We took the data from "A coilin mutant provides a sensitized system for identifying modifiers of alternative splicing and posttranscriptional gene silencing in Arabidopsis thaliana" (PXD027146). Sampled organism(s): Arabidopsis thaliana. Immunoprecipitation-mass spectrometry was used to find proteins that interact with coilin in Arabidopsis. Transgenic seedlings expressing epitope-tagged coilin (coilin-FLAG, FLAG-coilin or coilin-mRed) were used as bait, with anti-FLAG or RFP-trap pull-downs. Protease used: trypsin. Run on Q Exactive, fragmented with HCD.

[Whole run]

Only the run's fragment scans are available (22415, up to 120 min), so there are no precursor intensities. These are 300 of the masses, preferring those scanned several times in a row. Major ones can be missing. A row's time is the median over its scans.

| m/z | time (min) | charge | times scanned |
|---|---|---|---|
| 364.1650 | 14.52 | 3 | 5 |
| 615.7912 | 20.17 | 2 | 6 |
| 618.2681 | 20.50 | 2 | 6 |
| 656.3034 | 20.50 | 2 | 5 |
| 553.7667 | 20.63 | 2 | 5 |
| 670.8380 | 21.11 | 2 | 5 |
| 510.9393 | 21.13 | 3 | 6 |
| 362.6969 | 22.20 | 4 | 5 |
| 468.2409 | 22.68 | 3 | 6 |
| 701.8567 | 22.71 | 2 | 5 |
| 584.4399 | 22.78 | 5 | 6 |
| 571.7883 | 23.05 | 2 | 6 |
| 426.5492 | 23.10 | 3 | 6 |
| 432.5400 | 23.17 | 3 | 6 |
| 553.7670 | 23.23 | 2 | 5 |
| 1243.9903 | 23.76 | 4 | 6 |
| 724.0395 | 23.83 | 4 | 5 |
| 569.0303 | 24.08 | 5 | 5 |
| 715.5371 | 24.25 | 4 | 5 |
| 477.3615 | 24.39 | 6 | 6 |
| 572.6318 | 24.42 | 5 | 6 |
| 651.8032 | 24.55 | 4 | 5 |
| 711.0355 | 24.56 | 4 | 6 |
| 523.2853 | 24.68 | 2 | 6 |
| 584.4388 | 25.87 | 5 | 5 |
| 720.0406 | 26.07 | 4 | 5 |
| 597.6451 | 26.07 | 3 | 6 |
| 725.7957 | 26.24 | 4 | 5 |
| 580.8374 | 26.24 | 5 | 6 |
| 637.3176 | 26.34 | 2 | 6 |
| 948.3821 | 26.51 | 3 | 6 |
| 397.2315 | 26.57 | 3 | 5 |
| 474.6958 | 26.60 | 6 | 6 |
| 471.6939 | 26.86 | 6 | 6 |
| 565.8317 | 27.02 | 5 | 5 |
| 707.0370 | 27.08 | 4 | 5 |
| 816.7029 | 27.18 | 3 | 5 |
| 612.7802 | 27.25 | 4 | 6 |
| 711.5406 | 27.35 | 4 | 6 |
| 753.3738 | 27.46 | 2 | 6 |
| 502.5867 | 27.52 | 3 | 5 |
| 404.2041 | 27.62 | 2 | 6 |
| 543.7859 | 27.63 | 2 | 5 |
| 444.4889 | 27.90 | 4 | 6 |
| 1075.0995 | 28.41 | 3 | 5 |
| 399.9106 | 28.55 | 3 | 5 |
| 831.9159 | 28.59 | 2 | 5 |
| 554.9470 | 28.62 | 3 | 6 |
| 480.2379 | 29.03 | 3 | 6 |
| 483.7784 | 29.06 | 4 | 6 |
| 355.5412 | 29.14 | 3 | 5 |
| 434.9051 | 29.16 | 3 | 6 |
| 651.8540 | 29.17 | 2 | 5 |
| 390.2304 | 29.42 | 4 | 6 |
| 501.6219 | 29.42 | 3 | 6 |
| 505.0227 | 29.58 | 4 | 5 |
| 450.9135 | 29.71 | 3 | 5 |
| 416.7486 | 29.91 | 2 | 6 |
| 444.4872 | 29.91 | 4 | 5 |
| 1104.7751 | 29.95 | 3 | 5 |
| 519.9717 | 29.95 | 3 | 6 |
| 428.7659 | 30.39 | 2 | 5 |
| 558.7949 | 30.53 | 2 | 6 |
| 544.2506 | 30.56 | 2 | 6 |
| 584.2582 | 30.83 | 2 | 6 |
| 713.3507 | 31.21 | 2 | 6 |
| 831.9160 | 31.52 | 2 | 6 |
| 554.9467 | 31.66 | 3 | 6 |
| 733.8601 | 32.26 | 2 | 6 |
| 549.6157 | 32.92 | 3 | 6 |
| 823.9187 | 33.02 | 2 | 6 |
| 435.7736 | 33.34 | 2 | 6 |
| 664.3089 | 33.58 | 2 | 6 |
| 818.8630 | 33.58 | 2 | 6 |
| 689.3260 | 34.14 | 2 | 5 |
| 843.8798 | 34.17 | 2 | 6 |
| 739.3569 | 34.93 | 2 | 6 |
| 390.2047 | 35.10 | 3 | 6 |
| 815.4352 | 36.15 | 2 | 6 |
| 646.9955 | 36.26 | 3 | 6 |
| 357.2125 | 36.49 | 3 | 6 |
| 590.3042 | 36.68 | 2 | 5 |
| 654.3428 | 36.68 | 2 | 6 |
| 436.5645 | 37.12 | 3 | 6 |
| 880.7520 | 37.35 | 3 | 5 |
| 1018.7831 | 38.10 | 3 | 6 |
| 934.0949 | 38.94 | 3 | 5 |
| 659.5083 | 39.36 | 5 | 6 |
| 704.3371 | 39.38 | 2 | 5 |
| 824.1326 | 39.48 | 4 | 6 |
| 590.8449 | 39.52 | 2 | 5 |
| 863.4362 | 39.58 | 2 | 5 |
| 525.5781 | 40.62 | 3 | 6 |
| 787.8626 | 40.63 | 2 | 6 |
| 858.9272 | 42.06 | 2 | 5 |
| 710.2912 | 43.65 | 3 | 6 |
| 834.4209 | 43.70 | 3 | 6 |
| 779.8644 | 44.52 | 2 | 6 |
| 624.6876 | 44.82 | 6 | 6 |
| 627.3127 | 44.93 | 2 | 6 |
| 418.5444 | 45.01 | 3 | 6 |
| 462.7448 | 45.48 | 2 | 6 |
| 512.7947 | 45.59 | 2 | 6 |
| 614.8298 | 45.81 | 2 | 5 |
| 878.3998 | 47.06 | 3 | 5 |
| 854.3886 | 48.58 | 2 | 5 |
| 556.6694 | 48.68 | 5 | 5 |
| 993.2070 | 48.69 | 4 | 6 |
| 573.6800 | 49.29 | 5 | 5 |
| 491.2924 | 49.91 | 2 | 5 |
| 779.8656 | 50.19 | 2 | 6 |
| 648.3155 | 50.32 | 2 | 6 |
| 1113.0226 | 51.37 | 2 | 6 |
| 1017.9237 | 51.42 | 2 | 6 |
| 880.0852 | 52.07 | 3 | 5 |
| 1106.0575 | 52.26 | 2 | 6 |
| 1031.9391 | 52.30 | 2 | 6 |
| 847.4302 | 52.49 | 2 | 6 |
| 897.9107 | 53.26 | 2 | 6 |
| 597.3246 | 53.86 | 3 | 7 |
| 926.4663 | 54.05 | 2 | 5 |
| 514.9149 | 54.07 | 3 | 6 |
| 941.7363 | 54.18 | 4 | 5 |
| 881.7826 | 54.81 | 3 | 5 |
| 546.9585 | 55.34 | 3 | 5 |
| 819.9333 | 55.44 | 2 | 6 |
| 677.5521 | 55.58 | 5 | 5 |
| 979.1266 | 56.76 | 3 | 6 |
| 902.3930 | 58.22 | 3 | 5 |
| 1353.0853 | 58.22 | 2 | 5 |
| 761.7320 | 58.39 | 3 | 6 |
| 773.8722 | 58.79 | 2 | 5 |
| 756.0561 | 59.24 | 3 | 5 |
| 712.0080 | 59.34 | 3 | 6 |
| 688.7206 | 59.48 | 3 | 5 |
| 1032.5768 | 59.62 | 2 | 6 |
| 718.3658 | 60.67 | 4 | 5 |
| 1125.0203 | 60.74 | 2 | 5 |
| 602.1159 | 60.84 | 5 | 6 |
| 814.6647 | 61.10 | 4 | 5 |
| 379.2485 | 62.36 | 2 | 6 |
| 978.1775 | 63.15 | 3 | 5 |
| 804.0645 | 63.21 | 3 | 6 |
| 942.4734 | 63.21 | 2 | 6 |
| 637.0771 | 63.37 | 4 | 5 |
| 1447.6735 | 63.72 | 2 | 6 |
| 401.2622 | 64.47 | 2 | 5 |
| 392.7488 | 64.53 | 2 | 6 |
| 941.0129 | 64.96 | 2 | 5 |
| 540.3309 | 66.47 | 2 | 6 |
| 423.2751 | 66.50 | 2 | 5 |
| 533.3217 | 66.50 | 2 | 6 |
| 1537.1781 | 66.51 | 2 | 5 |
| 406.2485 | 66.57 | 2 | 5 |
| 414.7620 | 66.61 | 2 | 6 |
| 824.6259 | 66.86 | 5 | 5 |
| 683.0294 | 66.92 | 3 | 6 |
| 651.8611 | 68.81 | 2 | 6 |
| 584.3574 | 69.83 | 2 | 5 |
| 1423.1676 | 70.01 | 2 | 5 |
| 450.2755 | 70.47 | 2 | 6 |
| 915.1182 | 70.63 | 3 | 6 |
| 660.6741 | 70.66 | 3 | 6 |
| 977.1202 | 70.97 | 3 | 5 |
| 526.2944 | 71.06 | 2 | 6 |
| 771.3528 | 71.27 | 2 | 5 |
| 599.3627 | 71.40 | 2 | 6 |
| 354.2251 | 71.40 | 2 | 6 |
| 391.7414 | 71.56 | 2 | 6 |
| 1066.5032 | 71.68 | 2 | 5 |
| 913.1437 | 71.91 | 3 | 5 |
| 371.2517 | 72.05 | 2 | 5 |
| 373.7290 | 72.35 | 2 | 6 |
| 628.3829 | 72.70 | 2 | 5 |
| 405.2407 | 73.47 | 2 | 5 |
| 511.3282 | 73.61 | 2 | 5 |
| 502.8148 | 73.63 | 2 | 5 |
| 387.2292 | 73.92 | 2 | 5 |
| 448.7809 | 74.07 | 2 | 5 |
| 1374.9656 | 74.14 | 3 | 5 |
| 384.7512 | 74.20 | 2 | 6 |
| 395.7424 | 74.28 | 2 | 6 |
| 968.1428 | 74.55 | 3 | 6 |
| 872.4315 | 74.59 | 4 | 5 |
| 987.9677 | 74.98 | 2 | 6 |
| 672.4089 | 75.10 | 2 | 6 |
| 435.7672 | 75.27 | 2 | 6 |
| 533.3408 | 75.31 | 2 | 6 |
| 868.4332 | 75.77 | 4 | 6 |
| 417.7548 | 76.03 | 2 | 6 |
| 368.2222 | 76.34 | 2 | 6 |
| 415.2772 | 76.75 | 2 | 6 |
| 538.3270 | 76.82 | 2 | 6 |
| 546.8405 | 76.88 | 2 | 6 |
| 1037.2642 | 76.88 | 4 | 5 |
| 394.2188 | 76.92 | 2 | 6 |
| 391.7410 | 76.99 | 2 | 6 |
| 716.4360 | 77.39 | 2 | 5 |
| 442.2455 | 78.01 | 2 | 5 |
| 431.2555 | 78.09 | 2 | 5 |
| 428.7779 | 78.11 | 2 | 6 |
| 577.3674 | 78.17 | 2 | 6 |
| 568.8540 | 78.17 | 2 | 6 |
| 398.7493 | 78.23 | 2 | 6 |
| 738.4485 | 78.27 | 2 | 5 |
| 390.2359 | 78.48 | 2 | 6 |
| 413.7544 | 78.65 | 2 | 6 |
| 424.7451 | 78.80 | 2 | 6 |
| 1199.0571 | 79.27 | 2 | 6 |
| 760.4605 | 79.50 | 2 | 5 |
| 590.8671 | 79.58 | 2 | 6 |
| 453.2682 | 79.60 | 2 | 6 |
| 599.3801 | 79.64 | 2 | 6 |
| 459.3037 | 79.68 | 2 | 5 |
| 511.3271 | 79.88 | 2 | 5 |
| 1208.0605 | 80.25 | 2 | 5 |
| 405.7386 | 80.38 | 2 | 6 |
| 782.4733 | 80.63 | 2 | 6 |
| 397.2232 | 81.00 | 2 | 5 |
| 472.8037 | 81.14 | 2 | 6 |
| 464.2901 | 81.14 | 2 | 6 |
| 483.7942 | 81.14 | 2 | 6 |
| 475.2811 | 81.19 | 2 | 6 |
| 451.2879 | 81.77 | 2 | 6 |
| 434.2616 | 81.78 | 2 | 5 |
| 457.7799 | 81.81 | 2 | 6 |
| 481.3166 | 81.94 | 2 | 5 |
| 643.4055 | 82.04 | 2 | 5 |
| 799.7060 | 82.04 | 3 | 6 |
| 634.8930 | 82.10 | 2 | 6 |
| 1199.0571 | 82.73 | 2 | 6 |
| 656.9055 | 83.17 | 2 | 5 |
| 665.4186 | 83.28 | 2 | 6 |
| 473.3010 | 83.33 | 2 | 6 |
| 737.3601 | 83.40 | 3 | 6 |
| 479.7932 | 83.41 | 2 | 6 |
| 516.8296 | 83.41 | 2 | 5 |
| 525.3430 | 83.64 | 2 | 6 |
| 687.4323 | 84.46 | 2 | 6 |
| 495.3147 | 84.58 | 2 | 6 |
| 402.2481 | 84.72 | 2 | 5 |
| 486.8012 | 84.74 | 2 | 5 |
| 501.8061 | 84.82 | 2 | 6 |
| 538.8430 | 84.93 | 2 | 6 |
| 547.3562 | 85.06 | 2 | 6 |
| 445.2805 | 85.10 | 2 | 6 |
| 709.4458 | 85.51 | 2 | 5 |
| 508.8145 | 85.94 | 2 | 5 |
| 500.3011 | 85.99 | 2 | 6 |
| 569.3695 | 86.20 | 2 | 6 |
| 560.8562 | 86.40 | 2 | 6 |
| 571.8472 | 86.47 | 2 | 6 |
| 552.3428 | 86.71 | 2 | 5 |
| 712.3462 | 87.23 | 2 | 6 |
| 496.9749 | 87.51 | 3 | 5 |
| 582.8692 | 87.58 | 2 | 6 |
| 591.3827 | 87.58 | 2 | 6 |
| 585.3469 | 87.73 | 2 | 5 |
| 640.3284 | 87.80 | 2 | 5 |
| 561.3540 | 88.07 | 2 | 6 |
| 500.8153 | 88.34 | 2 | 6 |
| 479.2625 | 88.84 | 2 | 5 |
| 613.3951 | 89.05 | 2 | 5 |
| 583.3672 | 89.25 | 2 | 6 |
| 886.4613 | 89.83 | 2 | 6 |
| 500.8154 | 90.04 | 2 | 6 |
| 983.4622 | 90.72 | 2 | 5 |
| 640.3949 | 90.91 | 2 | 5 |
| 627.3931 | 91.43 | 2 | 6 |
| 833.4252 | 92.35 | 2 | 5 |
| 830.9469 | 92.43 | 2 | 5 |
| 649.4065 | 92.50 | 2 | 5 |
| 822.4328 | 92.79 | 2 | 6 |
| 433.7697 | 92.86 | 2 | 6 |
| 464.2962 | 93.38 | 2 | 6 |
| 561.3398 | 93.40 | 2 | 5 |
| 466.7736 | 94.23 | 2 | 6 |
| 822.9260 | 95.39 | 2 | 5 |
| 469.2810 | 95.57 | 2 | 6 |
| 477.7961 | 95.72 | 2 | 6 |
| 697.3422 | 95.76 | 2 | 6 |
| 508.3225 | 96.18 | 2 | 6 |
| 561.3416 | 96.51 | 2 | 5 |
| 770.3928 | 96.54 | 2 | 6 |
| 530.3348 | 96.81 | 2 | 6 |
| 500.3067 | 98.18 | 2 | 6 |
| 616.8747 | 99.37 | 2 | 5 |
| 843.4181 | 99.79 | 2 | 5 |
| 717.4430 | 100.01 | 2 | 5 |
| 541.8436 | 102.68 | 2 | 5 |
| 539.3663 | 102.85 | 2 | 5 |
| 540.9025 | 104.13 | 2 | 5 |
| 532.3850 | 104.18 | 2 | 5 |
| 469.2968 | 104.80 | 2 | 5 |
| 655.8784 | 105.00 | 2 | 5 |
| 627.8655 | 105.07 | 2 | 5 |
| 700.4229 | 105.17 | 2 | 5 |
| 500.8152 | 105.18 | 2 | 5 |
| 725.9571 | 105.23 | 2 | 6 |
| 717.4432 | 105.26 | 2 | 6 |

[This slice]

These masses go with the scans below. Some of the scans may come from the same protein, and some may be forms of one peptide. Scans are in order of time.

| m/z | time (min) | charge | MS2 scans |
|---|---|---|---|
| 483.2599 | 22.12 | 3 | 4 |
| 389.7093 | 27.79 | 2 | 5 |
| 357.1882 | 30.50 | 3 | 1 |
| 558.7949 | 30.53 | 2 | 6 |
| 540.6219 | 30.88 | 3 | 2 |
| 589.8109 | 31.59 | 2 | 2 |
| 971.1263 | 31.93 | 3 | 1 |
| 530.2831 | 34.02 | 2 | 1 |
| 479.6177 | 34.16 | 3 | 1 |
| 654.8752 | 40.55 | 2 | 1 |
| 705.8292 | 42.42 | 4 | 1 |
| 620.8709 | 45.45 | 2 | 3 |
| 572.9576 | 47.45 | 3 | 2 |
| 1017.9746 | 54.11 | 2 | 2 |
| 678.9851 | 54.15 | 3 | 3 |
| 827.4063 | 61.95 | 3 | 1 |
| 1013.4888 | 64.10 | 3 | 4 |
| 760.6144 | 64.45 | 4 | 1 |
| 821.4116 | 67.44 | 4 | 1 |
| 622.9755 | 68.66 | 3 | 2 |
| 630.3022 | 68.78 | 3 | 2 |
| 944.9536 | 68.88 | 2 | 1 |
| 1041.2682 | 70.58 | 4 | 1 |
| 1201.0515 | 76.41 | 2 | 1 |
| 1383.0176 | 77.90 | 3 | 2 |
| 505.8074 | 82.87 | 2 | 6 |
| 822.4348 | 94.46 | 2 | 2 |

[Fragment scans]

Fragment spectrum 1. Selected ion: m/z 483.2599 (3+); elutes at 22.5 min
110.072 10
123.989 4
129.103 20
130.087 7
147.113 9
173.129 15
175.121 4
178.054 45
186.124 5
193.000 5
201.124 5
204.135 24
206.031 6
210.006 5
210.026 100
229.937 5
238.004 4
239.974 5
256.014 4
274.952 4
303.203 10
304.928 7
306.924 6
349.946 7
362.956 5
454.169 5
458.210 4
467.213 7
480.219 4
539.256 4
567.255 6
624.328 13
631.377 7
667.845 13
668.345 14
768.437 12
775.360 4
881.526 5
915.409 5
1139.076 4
Peak assignments: 147.113 (y1), 204.135 (y2), 303.203 (y3), 631.377 (y7), 768.437 (y8), 881.526 (y9), 624.328 (y13(2+)), 667.845 (y14(2+)), 201.124 (b2), 567.255 (b6), 129.103 (y1-H2O), 130.087 (y1-NH3), 186.124 (y2-H2O), 173.129 (a2), 539.256 (a6), 110.072 (immonium H), 668.345 (y14(2+) 13C)
Possible sequences: {"LSGGDHIHAGTVVGK": "very strong"}
Source protein: Ribulose bisphosphate carboxylase large chain (rbcL, O03042)

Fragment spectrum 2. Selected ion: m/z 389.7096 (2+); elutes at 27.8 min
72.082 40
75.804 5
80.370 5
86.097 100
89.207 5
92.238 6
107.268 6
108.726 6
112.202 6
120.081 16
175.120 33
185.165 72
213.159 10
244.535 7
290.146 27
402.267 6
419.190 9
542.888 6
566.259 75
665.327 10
Peak assignments: -
Possible sequences: none found

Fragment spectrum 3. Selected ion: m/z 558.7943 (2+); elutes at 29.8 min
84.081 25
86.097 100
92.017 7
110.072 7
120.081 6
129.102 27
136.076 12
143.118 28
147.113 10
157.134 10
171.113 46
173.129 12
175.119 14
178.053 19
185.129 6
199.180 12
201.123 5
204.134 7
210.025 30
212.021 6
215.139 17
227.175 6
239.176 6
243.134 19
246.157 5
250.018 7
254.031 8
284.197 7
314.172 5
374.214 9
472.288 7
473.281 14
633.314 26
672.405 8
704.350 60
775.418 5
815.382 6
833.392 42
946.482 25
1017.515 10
Peak assignments: 175.119 (y1), 246.157 (y2), 374.214 (y3), 473.281 (y4), 633.314 (y5), 704.350 (y6), 833.392 (y7), 946.482 (y8), 1017.515 (y9), 171.113 (b2), 284.197 (b3), 815.382 (y7-H2O), 143.118 (a2), 157.134 (int(AL-CO)), 185.129 (int(AL)), 215.139 (int(LE-CO)), 243.134 (int(LE)), 314.172 (int(ALE)), 86.097 (immonium L/I)
Possible sequences: {"VALEAC(cam)VQAR": "very strong"}
Source protein: Ribulose bisphosphate carboxylase large chain (rbcL, O03042)

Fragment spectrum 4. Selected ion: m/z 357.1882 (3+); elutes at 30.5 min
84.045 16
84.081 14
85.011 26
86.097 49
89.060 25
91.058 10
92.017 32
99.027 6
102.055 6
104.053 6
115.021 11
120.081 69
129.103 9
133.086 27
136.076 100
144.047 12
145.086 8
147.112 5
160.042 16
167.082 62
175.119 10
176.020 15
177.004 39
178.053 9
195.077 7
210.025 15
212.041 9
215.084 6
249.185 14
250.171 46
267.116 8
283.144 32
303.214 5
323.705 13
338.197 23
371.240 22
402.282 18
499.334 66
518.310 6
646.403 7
Peak assignments: 147.112 (y1), 303.214 (y2), 402.282 (y3), 499.334 (y4), 250.171 (y4(2+)), 646.403 (y5), 323.705 (y5(2+)), 129.103 (y1-H2O), 102.055 (a1), 84.045 (immonium E-H2O), 84.081 (immonium K-NH3), 104.053 (immonium M), 120.081 (immonium F), 136.076 (immonium Y)
Possible sequences: {"EMYFPVRK": "very strong"}
Source protein: Large ribosomal subunit protein uL29w (RPL35D, Q9LZ41)

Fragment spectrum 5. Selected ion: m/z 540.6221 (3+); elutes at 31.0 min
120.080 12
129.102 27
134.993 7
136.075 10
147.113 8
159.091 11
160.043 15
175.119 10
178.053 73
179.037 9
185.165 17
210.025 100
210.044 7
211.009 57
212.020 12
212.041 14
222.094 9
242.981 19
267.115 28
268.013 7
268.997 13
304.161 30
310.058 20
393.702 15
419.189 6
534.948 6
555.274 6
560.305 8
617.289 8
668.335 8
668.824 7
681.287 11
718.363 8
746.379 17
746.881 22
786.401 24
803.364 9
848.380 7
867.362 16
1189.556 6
Peak assignments: 175.119 (y1), 304.161 (y2), 419.189 (y3), 668.335 (y11(2+)), 746.379 (y13(2+)), 534.948 (prec-NH3(3+)), 120.080 (immonium F), 746.881 (y13(2+) 13C)
Possible sequences: {"KGVAINFVTRDDER": "strong"}
Source protein: Eukaryotic initiation factor 4A-1 (EIF4A1, P41376)

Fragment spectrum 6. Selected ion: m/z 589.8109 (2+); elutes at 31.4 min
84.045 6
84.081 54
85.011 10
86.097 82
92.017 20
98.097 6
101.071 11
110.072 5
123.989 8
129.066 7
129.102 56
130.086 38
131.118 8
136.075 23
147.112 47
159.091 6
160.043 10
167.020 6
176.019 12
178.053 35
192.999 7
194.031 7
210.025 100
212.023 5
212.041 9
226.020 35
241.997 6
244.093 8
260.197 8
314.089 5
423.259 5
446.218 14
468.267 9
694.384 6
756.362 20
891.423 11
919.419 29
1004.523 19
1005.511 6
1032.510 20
Peak assignments: 147.112 (y1), 260.197 (y2), 423.259 (y3), 694.384 (y5), 468.267 (y7(2+)), 129.066 (b2), 244.093 (b3), 756.362 (b7), 919.419 (b8), 1032.510 (b9), 129.102 (y1-H2O), 130.086 (y1-NH3), 101.071 (a2), 84.045 (immonium Q-NH3), 84.081 (immonium K-NH3), 86.097 (immonium L/I), 136.075 (immonium Y)
Possible sequences: {"AGDQIRDYIK": "very strong"}
Source protein: Subtilisin-like protease SBT1.4 (SBT1.4, Q9LVJ1)

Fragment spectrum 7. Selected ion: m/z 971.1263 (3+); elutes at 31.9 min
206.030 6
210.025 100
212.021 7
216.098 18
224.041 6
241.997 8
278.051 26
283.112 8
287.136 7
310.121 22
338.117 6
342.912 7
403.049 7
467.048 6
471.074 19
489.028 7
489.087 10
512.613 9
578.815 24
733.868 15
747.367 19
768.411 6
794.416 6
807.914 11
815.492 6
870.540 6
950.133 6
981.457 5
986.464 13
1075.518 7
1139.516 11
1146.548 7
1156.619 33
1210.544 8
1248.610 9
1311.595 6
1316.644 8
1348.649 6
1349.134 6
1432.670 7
Peak assignments: 981.457 (y7), 1139.516 (y9), 1210.544 (y10), 1311.595 (y11), 1248.610 (y22(2+)), 1348.649 (y24(2+)), 216.098 (b2), 287.136 (b3), 1075.518 (y9-CH4SO), 1316.644 (y24-CH4SO(2+))
Possible sequences: {"SQAETGEIKGHYLN(deam)ATAGTC(cam)EEM(ox)IKR": "very weak", "SQAETGEIKGHYLN(deam)ATAGTC(cam)EEM(ox)LKR": "very weak", "SQAETGEIKGHYLNATAGTC(cam)EEM(ox)IKR selected as M+1": "very weak"}
Source protein: Ribulose bisphosphate carboxylase large chain (rbcL, O03042), if the peptide is right

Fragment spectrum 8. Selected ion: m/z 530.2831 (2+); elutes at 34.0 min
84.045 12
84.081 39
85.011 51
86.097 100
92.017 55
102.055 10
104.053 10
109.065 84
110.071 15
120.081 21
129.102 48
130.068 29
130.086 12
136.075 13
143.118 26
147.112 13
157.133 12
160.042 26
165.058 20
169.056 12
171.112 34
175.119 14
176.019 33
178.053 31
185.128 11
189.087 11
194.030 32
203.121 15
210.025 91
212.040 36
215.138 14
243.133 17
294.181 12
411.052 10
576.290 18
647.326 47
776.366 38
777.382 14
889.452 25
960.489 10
Relative to scan 3, this peptide measures about 57.02 Da lighter. Shared peaks include that scan's b2 and y1. Shifted by that mass: scan 3's y5 to 576.290, y6 to 647.326, y7 to 776.366, y8 to 889.452, y9 to 960.489.
Peak assignments: 175.119 (y1), 576.290 (y5), 647.326 (y6), 776.366 (y7), 889.452 (y8), 960.489 (y9), 171.112 (b2), 143.118 (a2), 84.045 (immonium E-H2O), 86.097 (immonium L/I), 102.055 (immonium E)
Possible sequences: {"VALEACVQAR": "very strong"}
Source protein: Ribulose bisphosphate carboxylase large chain (rbcL, O03042)

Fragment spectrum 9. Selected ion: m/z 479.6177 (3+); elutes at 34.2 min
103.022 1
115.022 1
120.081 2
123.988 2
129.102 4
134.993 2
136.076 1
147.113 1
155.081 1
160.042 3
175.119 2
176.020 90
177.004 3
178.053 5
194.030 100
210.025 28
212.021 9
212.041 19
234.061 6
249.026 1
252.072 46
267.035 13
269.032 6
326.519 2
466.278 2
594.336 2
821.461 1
Peak assignments: 175.119 (y1), 466.278 (y3), 594.336 (y4), 821.461 (y6), 120.081 (immonium F), 136.076 (immonium Y)
Possible sequences: {"KLQFVNLQYKR": "strong"}
Source protein: Large ribosomal subunit protein bL28c (RPL28, O22795)

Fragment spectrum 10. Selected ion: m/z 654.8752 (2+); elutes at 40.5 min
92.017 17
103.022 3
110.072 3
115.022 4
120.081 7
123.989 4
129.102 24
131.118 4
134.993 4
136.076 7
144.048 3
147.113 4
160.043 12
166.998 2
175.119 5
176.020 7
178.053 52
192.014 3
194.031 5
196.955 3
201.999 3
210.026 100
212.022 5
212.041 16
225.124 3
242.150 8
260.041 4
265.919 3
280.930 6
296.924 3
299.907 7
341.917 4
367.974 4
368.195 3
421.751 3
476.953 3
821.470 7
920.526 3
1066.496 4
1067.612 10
Peak assignments: 175.119 (y1), 821.470 (y6), 920.526 (y7), 1067.612 (y8), 242.150 (b2), 225.124 (b2-NH3), 120.081 (immonium F), 136.076 (immonium Y)
Possible sequences: {"LQFVNLQYKR": "strong"}
Source protein: Large ribosomal subunit protein bL28c (RPL28, O22795)

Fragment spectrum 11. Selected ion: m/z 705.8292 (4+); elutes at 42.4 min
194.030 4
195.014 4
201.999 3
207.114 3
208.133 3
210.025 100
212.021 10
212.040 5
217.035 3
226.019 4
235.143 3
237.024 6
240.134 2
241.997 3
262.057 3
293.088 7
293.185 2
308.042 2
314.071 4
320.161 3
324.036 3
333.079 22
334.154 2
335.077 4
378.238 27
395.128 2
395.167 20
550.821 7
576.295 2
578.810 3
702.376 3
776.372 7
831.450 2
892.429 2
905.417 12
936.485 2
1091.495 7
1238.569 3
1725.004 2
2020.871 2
Peak assignments: -
Possible sequences: no peptide assigned

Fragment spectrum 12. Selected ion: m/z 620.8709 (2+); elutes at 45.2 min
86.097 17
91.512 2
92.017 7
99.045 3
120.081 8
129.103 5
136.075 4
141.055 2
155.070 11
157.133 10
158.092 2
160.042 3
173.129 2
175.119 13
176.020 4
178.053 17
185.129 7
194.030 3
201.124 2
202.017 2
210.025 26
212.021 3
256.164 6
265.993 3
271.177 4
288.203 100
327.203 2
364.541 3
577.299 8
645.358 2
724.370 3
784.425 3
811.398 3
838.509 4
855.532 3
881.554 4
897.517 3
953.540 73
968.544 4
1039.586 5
Peak assignments: 175.119 (y1), 288.203 (y2), 645.358 (y5), 185.129 (b2), 256.164 (b3), 327.203 (b4), 838.509 (b8), 953.540 (b9), 158.092 (y1-NH3), 271.177 (y2-NH3), 784.425 (y6-NH3), 897.517 (y7-NH3), 968.544 (y8-NH3), 1039.586 (y9-NH3), 157.133 (a2), 86.097 (immonium L/I)
Possible sequences: {"ALAALRLEDLR": "very strong"}
Source protein: Ribulose bisphosphate carboxylase large chain (rbcL, O03042)

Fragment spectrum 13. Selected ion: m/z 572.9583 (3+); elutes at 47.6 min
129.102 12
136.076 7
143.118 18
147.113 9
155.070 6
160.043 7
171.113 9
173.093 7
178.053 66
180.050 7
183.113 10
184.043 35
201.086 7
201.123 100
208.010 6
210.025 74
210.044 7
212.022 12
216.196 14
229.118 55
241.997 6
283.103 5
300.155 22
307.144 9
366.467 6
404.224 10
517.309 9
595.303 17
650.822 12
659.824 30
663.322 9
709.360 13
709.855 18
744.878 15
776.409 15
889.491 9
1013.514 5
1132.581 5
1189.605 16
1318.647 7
Peak assignments: 147.113 (y1), 307.144 (y2), 663.322 (y5), 776.409 (y6), 889.491 (y7), 1132.581 (y9), 1189.605 (y10), 595.303 (y10(2+)), 1318.647 (y11), 659.824 (y11(2+)), 709.360 (y12(2+)), 744.878 (y13(2+)), 229.118 (b2), 300.155 (b3), 129.102 (y1-H2O), 650.822 (y11-H2O(2+)), 201.123 (a2), 143.118 (int(AV-CO)), 171.113 (int(AV)), 173.093 (int(EA-CO)), 201.086 (int(EA))
Possible sequences: {"DLAVEGNEIIREAC(cam)K": "very strong"}
Source protein: Ribulose bisphosphate carboxylase large chain (rbcL, O03042)

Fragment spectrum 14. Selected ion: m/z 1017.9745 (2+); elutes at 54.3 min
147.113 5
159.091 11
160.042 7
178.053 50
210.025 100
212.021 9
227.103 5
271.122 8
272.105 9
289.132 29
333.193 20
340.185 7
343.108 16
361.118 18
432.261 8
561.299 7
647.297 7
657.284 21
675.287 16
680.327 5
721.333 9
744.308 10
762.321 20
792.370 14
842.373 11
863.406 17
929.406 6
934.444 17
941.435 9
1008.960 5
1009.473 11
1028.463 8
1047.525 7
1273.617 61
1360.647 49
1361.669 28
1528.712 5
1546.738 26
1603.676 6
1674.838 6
Peak assignments: 147.113 (y1), 333.193 (y2), 432.261 (y3), 561.299 (y4), 721.333 (y5), 792.370 (y6), 863.406 (y7), 934.444 (y8), 1047.525 (y9), 1273.617 (y11), 1360.647 (y12), 1546.738 (y13), 1674.838 (y14), 361.118 (b3), 675.287 (b5), 762.321 (b6), 1603.676 (b14), 1528.712 (y13-H2O), 343.108 (b3-H2O), 657.284 (b5-H2O), 744.308 (b6-H2O), 647.297 (a5), 1008.960 (prec-H2O(2+)), 1009.473 (prec-NH3(2+)), 227.103 (int(PE)), 289.132 (int(C(cam)K)), 340.185 (int(PEL)), 159.091 (immonium W)
Possible sequences: {"EAC(cam)KWSPELAAAC(cam)EVWK": "very strong"}
Source protein: Ribulose bisphosphate carboxylase large chain (rbcL, O03042)

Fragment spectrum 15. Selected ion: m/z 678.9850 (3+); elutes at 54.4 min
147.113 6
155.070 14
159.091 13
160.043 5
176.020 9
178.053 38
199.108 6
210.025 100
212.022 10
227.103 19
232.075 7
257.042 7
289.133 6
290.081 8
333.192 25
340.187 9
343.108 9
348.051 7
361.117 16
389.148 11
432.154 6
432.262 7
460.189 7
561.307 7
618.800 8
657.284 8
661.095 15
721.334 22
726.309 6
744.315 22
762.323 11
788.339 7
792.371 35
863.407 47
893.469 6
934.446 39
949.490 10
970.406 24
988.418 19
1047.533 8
The same neutral mass as scan 14, at another charge and at about the same time. Recurring here: scan 14's y2, y3, y4, y5, y6, y7, y8 and y9.
Peak assignments: 147.113 (y1), 333.192 (y2), 432.262 (y3), 561.307 (y4), 721.334 (y5), 792.371 (y6), 863.407 (y7), 934.446 (y8), 1047.533 (y9), 361.117 (b3), 762.323 (b6), 988.418 (b8), 343.108 (b3-H2O), 657.284 (b5-H2O), 744.315 (b6-H2O), 970.406 (b8-H2O), 199.108 (int(PE-CO)), 227.103 (int(PE)), 232.075 (int(AC(cam))), 289.133 (int(C(cam)K)), 290.081 (int(C(cam)E)), 340.187 (int(PEL)), 389.148 (int(C(cam)EV)), 432.154 (int(AAC(cam)E)), 460.189 (int(AC(cam)EV)), 159.091 (immonium W)
Possible sequences: {"EAC(cam)KWSPELAAAC(cam)EVWK": "very strong"}
Source protein: Ribulose bisphosphate carboxylase large chain (rbcL, O03042)

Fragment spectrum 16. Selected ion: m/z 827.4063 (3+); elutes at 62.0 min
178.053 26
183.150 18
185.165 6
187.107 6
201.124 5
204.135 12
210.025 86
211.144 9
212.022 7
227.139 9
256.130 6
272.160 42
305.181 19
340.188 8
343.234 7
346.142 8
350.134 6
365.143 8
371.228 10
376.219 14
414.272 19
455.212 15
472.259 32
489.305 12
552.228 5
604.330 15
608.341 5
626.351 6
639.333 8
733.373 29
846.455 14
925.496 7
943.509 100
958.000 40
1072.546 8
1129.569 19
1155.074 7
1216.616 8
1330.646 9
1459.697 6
Peak assignments: 204.135 (y2), 305.181 (y3), 376.219 (y4), 489.305 (y5), 604.330 (y6), 733.373 (y7), 846.455 (y8), 943.509 (y9), 472.259 (y9(2+)), 1072.546 (y10), 1129.569 (y11), 1216.616 (y12), 1330.646 (y13), 1459.697 (y14), 272.160 (b3), 371.228 (b4), 187.107 (y2-NH3), 925.496 (y9-H2O), 626.351 (b7-H2O), 343.234 (a4), 183.150 (int(PI-CO)), 201.124 (int(VT)), 211.144 (int(PI)), 340.188 (int(EPI)), 350.134 (int(AYD)), 455.212 (int(PIED)), 639.333 (int(PIEDLA))
Possible sequences: {"SALVTTAYDVENSGEPIEDLATGK": "very strong"}
Source protein: Subtilisin-like protease SBT1.4 (SBT1.4, Q9LVJ1)

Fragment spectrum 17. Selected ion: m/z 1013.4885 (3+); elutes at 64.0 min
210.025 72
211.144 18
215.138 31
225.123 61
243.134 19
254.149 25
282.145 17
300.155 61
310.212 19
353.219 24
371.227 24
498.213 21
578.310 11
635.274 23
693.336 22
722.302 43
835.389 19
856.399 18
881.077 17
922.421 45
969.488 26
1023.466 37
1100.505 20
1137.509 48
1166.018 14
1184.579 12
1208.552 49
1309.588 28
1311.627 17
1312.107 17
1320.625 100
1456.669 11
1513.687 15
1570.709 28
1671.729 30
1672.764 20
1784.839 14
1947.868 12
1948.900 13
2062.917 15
Peak assignments: 498.213 (y3), 635.274 (y4), 722.302 (y5), 835.389 (y6), 922.421 (y7), 1023.466 (y8), 1137.509 (y9), 1208.552 (y10), 1309.588 (y11), 1456.669 (y12), 1513.687 (y13), 1570.709 (y14), 1784.839 (y16), 2062.917 (y18), 1100.505 (y19(2+)), 1166.018 (y20(2+)), 1320.625 (y23(2+)), 243.134 (b2), 300.155 (b3), 1311.627 (y23-H2O(2+)), 1312.107 (y23-NH3(2+)), 225.123 (b2-H2O), 282.145 (b3-H2O), 215.138 (a2), 211.144 (int(PI)), 254.149 (int(GVP)), 310.212 (int(VPI)), 578.310 (int(PIVMH)), 693.336 (int(PIVMHD))
Possible sequences: {"ELGVPIVMHDYLTGGFTANTSLSHYC(cam)R": "very strong"}
Source protein: Ribulose bisphosphate carboxylase large chain (rbcL, O03042)

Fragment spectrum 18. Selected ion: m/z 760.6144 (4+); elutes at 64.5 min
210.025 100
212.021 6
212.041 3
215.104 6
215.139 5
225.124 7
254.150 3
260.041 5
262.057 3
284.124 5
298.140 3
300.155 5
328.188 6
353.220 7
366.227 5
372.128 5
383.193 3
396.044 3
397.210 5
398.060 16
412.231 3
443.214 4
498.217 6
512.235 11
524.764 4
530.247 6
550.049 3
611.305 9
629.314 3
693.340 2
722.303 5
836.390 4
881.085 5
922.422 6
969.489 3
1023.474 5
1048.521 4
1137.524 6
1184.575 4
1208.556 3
Peak assignments: 498.217 (y3), 722.303 (y5), 922.422 (y7), 1023.474 (y8), 512.235 (y8(2+)), 1137.524 (y9), 1208.556 (y10), 836.390 (y15(2+)), 300.155 (b3), 225.124 (b2-H2O), 215.139 (a2), 254.150 (int(GVP)), 693.340 (int(PIVMHD))
Possible sequences: {"ELGVPIVMHDYLTGGFTANTSLSHYC(cam)R selected as M+1": "weak"}
Source protein: Ribulose bisphosphate carboxylase large chain (rbcL, O03042), if the peptide is right

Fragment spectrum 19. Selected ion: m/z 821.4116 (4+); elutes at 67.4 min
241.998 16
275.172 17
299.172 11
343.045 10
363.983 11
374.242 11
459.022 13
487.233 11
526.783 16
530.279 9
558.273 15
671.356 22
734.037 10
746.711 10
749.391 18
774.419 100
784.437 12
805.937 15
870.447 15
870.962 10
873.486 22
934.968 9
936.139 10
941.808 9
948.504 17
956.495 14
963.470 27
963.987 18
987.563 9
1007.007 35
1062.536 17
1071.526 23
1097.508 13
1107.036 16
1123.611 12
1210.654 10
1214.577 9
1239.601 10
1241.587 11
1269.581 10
Peak assignments: 275.172 (y3), 374.242 (y4), 774.419 (y8), 873.486 (y9), 1123.611 (y11), 1210.654 (y12), 749.391 (y15(2+)), 805.937 (y16(2+)), 870.447 (y17(2+)), 934.968 (y18(2+)), 963.470 (y19(2+)), 1007.007 (y20(2+)), 1071.526 (y21(2+)), 1107.036 (y22(2+)), 1214.577 (y24(2+)), 299.172 (b4), 558.273 (b7), 671.356 (b8), 784.437 (b9), 1062.536 (y21-H2O(2+)), 1241.587 (y25-NH3(2+)), 530.279 (a7)
Possible sequences: {"LAGGAGMILANTAESGEELTADSHLVPATMVGAK": "very strong"}
Source protein: Subtilisin-like protease SBT1.4 (SBT1.4, Q9LVJ1)

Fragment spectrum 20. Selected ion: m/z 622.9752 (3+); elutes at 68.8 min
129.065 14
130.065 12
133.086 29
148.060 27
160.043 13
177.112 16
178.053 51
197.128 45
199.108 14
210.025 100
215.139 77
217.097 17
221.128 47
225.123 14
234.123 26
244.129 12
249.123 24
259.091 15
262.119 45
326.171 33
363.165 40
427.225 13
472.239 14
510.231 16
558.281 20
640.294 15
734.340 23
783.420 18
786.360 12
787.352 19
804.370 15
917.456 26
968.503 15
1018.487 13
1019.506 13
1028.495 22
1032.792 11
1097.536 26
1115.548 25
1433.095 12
Peak assignments: 148.060 (y1), 804.370 (y7), 917.456 (y8), 1115.548 (y10), 558.281 (y10(2+)), 259.091 (y2-NH3), 786.360 (y7-H2O), 787.352 (y7-NH3), 1097.536 (y10-H2O), 225.123 (b2-H2O), 326.171 (b3-H2O), 734.340 (b6-H2O), 215.139 (a2), 363.165 (int(TFN)), 472.239 (int(DKLD)), 510.231 (int(TFNF))
Possible sequences: {"EITFNFPTIDKLDGQE": "strong"}
Source protein: Ribulose bisphosphate carboxylase large chain (rbcL, O03042)

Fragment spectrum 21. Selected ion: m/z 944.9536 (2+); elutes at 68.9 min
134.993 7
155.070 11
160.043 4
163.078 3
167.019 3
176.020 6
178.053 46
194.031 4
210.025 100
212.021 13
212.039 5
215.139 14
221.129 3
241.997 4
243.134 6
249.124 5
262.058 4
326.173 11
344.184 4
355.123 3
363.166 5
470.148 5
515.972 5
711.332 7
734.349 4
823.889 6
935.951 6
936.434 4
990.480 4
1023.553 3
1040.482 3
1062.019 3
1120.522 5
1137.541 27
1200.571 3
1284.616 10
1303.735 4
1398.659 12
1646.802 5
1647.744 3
Peak assignments: 355.123 (y3), 470.148 (y4), 711.332 (y6), 1040.482 (y9), 1137.541 (y10), 1284.616 (y11), 1398.659 (y12), 823.889 (y14(2+)), 243.134 (b2), 344.184 (b3), 1120.522 (y10-NH3), 326.173 (b3-H2O), 734.349 (b6-H2O), 215.139 (a2), 935.951 (prec-H2O(2+)), 936.434 (prec-NH3(2+)), 363.166 (int(TFN))
Possible sequences: {"EITFNFPTIDKLDGQE, carrying a sodium ion in place of a proton (+21.982 Da) at an undetermined site": "strong"}
Source protein: Ribulose bisphosphate carboxylase large chain (rbcL, O03042)

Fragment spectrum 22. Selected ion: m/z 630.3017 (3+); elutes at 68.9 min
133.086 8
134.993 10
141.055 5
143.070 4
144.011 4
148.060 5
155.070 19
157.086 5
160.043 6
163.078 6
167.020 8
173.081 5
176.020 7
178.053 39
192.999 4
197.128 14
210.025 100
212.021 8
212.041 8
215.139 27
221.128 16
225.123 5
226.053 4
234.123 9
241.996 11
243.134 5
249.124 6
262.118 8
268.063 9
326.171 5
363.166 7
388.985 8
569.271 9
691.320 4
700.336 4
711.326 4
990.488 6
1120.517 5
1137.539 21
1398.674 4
Peak assignments: 148.060 (y1), 711.326 (y6), 1137.539 (y10), 569.271 (y10(2+)), 243.134 (b2), 1120.517 (y10-NH3), 691.320 (y12-NH3(2+)), 225.123 (b2-H2O), 326.171 (b3-H2O), 215.139 (a2), 363.166 (int(TFN))
Possible sequences: {"EITFNFPTIDKLDGQE with a sodium ion in place of a proton (+21.982 Da); the site is not settled": "weak"}
Source protein: Ribulose bisphosphate carboxylase large chain (rbcL, O03042), if the peptide is right

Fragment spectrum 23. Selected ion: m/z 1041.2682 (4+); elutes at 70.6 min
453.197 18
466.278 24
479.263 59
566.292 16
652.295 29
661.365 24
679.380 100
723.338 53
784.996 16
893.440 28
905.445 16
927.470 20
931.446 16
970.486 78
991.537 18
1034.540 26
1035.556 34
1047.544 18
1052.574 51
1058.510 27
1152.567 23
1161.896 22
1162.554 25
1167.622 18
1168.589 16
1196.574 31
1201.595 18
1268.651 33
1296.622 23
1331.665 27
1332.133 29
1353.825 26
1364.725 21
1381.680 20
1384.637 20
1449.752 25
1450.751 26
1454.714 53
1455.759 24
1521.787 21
Peak assignments: 466.278 (y3), 1052.574 (y9), 1167.622 (y10), 1268.651 (y11), 1454.714 (y12), 1058.510 (y18(2+)), 1152.567 (y20(2+)), 1161.896 (y33(3+)), 679.380 (b7), 1035.556 (y9-NH3), 970.486 (y16-H2O(2+)), 661.365 (b7-H2O), 453.197 (int(PPEE)), 479.263 (int(PQPGV))
Possible sequences: {"VTPQPGVPPEEAGAAVAAESSTGTW(ox)TTVWTDGLTSLDRYK": "very weak"}
Source protein: Ribulose bisphosphate carboxylase large chain (rbcL, O03042), if the peptide is right

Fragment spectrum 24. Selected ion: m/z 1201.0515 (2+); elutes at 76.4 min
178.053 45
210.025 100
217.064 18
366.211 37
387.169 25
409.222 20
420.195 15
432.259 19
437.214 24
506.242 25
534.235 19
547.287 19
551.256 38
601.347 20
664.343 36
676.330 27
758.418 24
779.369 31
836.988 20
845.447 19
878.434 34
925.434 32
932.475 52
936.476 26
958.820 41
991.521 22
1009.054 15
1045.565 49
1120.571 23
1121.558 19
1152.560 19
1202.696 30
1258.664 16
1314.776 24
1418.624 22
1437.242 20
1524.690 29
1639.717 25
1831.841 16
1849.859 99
Peak assignments: 432.259 (y3), 547.287 (y4), 676.330 (y5), 936.476 (y7), 1152.560 (y9), 1524.690 (y13), 1639.717 (y14), 1849.859 (y16), 925.434 (y16(2+)), 1831.841 (y16-H2O), 387.169 (b4-H2O), 534.235 (b5-H2O)
Possible sequences: {"GLM(ox)SFPLDGNNSTDFIEDWVK": "strong"}
Source protein: Beta carbonic anhydrase 1, chloroplastic (BCA1, P27140) (or a close relative)

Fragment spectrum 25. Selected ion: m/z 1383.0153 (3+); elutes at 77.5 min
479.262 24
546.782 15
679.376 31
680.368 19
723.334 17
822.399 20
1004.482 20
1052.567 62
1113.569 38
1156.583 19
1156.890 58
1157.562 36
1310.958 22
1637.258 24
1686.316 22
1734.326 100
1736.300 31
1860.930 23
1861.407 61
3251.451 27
Peak assignments: -
Possible sequences: not identified

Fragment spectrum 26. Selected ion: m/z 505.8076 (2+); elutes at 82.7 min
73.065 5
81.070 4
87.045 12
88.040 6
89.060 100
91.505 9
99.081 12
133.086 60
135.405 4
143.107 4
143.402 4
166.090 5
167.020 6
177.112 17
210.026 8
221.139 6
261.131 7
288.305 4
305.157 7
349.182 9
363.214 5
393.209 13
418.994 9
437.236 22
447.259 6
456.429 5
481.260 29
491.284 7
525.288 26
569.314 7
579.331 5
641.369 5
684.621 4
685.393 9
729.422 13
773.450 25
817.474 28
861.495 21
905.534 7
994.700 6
Peak assignments: -
Possible sequences: none found

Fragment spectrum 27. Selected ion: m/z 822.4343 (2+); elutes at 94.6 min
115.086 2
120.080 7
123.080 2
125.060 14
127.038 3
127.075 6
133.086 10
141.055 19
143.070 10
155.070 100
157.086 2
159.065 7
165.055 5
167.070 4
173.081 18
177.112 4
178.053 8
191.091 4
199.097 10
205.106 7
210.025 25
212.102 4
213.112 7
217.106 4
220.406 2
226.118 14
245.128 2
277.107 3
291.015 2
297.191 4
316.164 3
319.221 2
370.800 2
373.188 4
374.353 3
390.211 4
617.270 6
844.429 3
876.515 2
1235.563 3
Peak assignments: -
Possible sequences: no confident match

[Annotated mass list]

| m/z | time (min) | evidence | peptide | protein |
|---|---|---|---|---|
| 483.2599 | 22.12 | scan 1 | LSGGDHIHAGTVVGK | rbcL |
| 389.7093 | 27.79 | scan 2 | unassigned | - |
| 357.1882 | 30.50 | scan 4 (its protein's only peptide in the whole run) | EMYFPVRK | RPL35D (rests on one peptide) |
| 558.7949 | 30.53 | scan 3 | VALEAC(cam)VQAR | rbcL |
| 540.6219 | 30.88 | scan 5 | KGVAINFVTRDDER | EIF4A1 |
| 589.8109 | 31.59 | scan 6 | AGDQIRDYIK | SBT1.4 |
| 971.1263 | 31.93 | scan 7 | SQAETGEIKGHYLN(deam)ATAGTC(cam)EEM(ox)IKR (only a guess) | rbcL, if the peptide is right |
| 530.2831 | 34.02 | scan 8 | VALEACVQAR | rbcL |
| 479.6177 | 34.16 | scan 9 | KLQFVNLQYKR | RPL28 |
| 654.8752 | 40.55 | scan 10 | LQFVNLQYKR | RPL28 |
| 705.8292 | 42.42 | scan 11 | unassigned | - |
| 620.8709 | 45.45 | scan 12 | ALAALRLEDLR | rbcL |
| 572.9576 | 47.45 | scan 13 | DLAVEGNEIIREAC(cam)K | rbcL |
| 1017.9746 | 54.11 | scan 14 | EAC(cam)KWSPELAAAC(cam)EVWK | rbcL |
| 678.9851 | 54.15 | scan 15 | EAC(cam)KWSPELAAAC(cam)EVWK | rbcL |
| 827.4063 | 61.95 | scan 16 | SALVTTAYDVENSGEPIEDLATGK | SBT1.4 |
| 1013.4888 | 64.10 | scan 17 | ELGVPIVMHDYLTGGFTANTSLSHYC(cam)R | rbcL |
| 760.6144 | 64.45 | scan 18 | ELGVPIVMHDYLTGGFTANTSLSHYC(cam)R selected as M+1 (uncertain) | rbcL, if the peptide is right |
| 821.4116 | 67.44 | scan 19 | LAGGAGMILANTAESGEELTADSHLVPATMVGAK | SBT1.4 |
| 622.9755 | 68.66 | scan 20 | EITFNFPTIDKLDGQE | rbcL |
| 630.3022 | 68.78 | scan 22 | EITFNFPTIDKLDGQE with a sodium ion in place of a proton (+21.982 Da); the site is not settled (only a guess) | rbcL, if the peptide is right |
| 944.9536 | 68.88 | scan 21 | EITFNFPTIDKLDGQE and a sodium ion in place of a proton (+21.982 Da), position not fixed by the fragments | rbcL |
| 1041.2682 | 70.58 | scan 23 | VTPQPGVPPEEAGAAVAAESSTGTW(ox)TTVWTDGLTSLDRYK (only a guess) | rbcL, if the peptide is right |
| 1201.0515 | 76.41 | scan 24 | GLM(ox)SFPLDGNNSTDFIEDWVK | BCA1 (or a close relative) |
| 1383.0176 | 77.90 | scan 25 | unassigned | - |
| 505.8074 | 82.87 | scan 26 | unassigned | - |
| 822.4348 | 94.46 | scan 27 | unassigned | - |

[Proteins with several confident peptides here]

- Scans 1, 3, 8, 12, 13, 14, 15, 17, 20 and 21: 7 peptides of Ribulose bisphosphate carboxylase large chain (rbcL, O03042). These scans cover residues 129-139, 259-285, 320-334, 422-431 and 436-479 of its 479 residues. Scans 7, 18, 22 and 23 may belong here too.
- Scans 6, 16 and 19: 3 peptides of Subtilisin-like protease SBT1.4 (SBT1.4, Q9LVJ1). These scans cover residues 422-465 and 573-596 of its 777 residues.
- Scans 9 and 10: 2 peptides of Large ribosomal subunit protein bL28c (RPL28, O22795). These scans cover residues 92-102 of its 143 residues.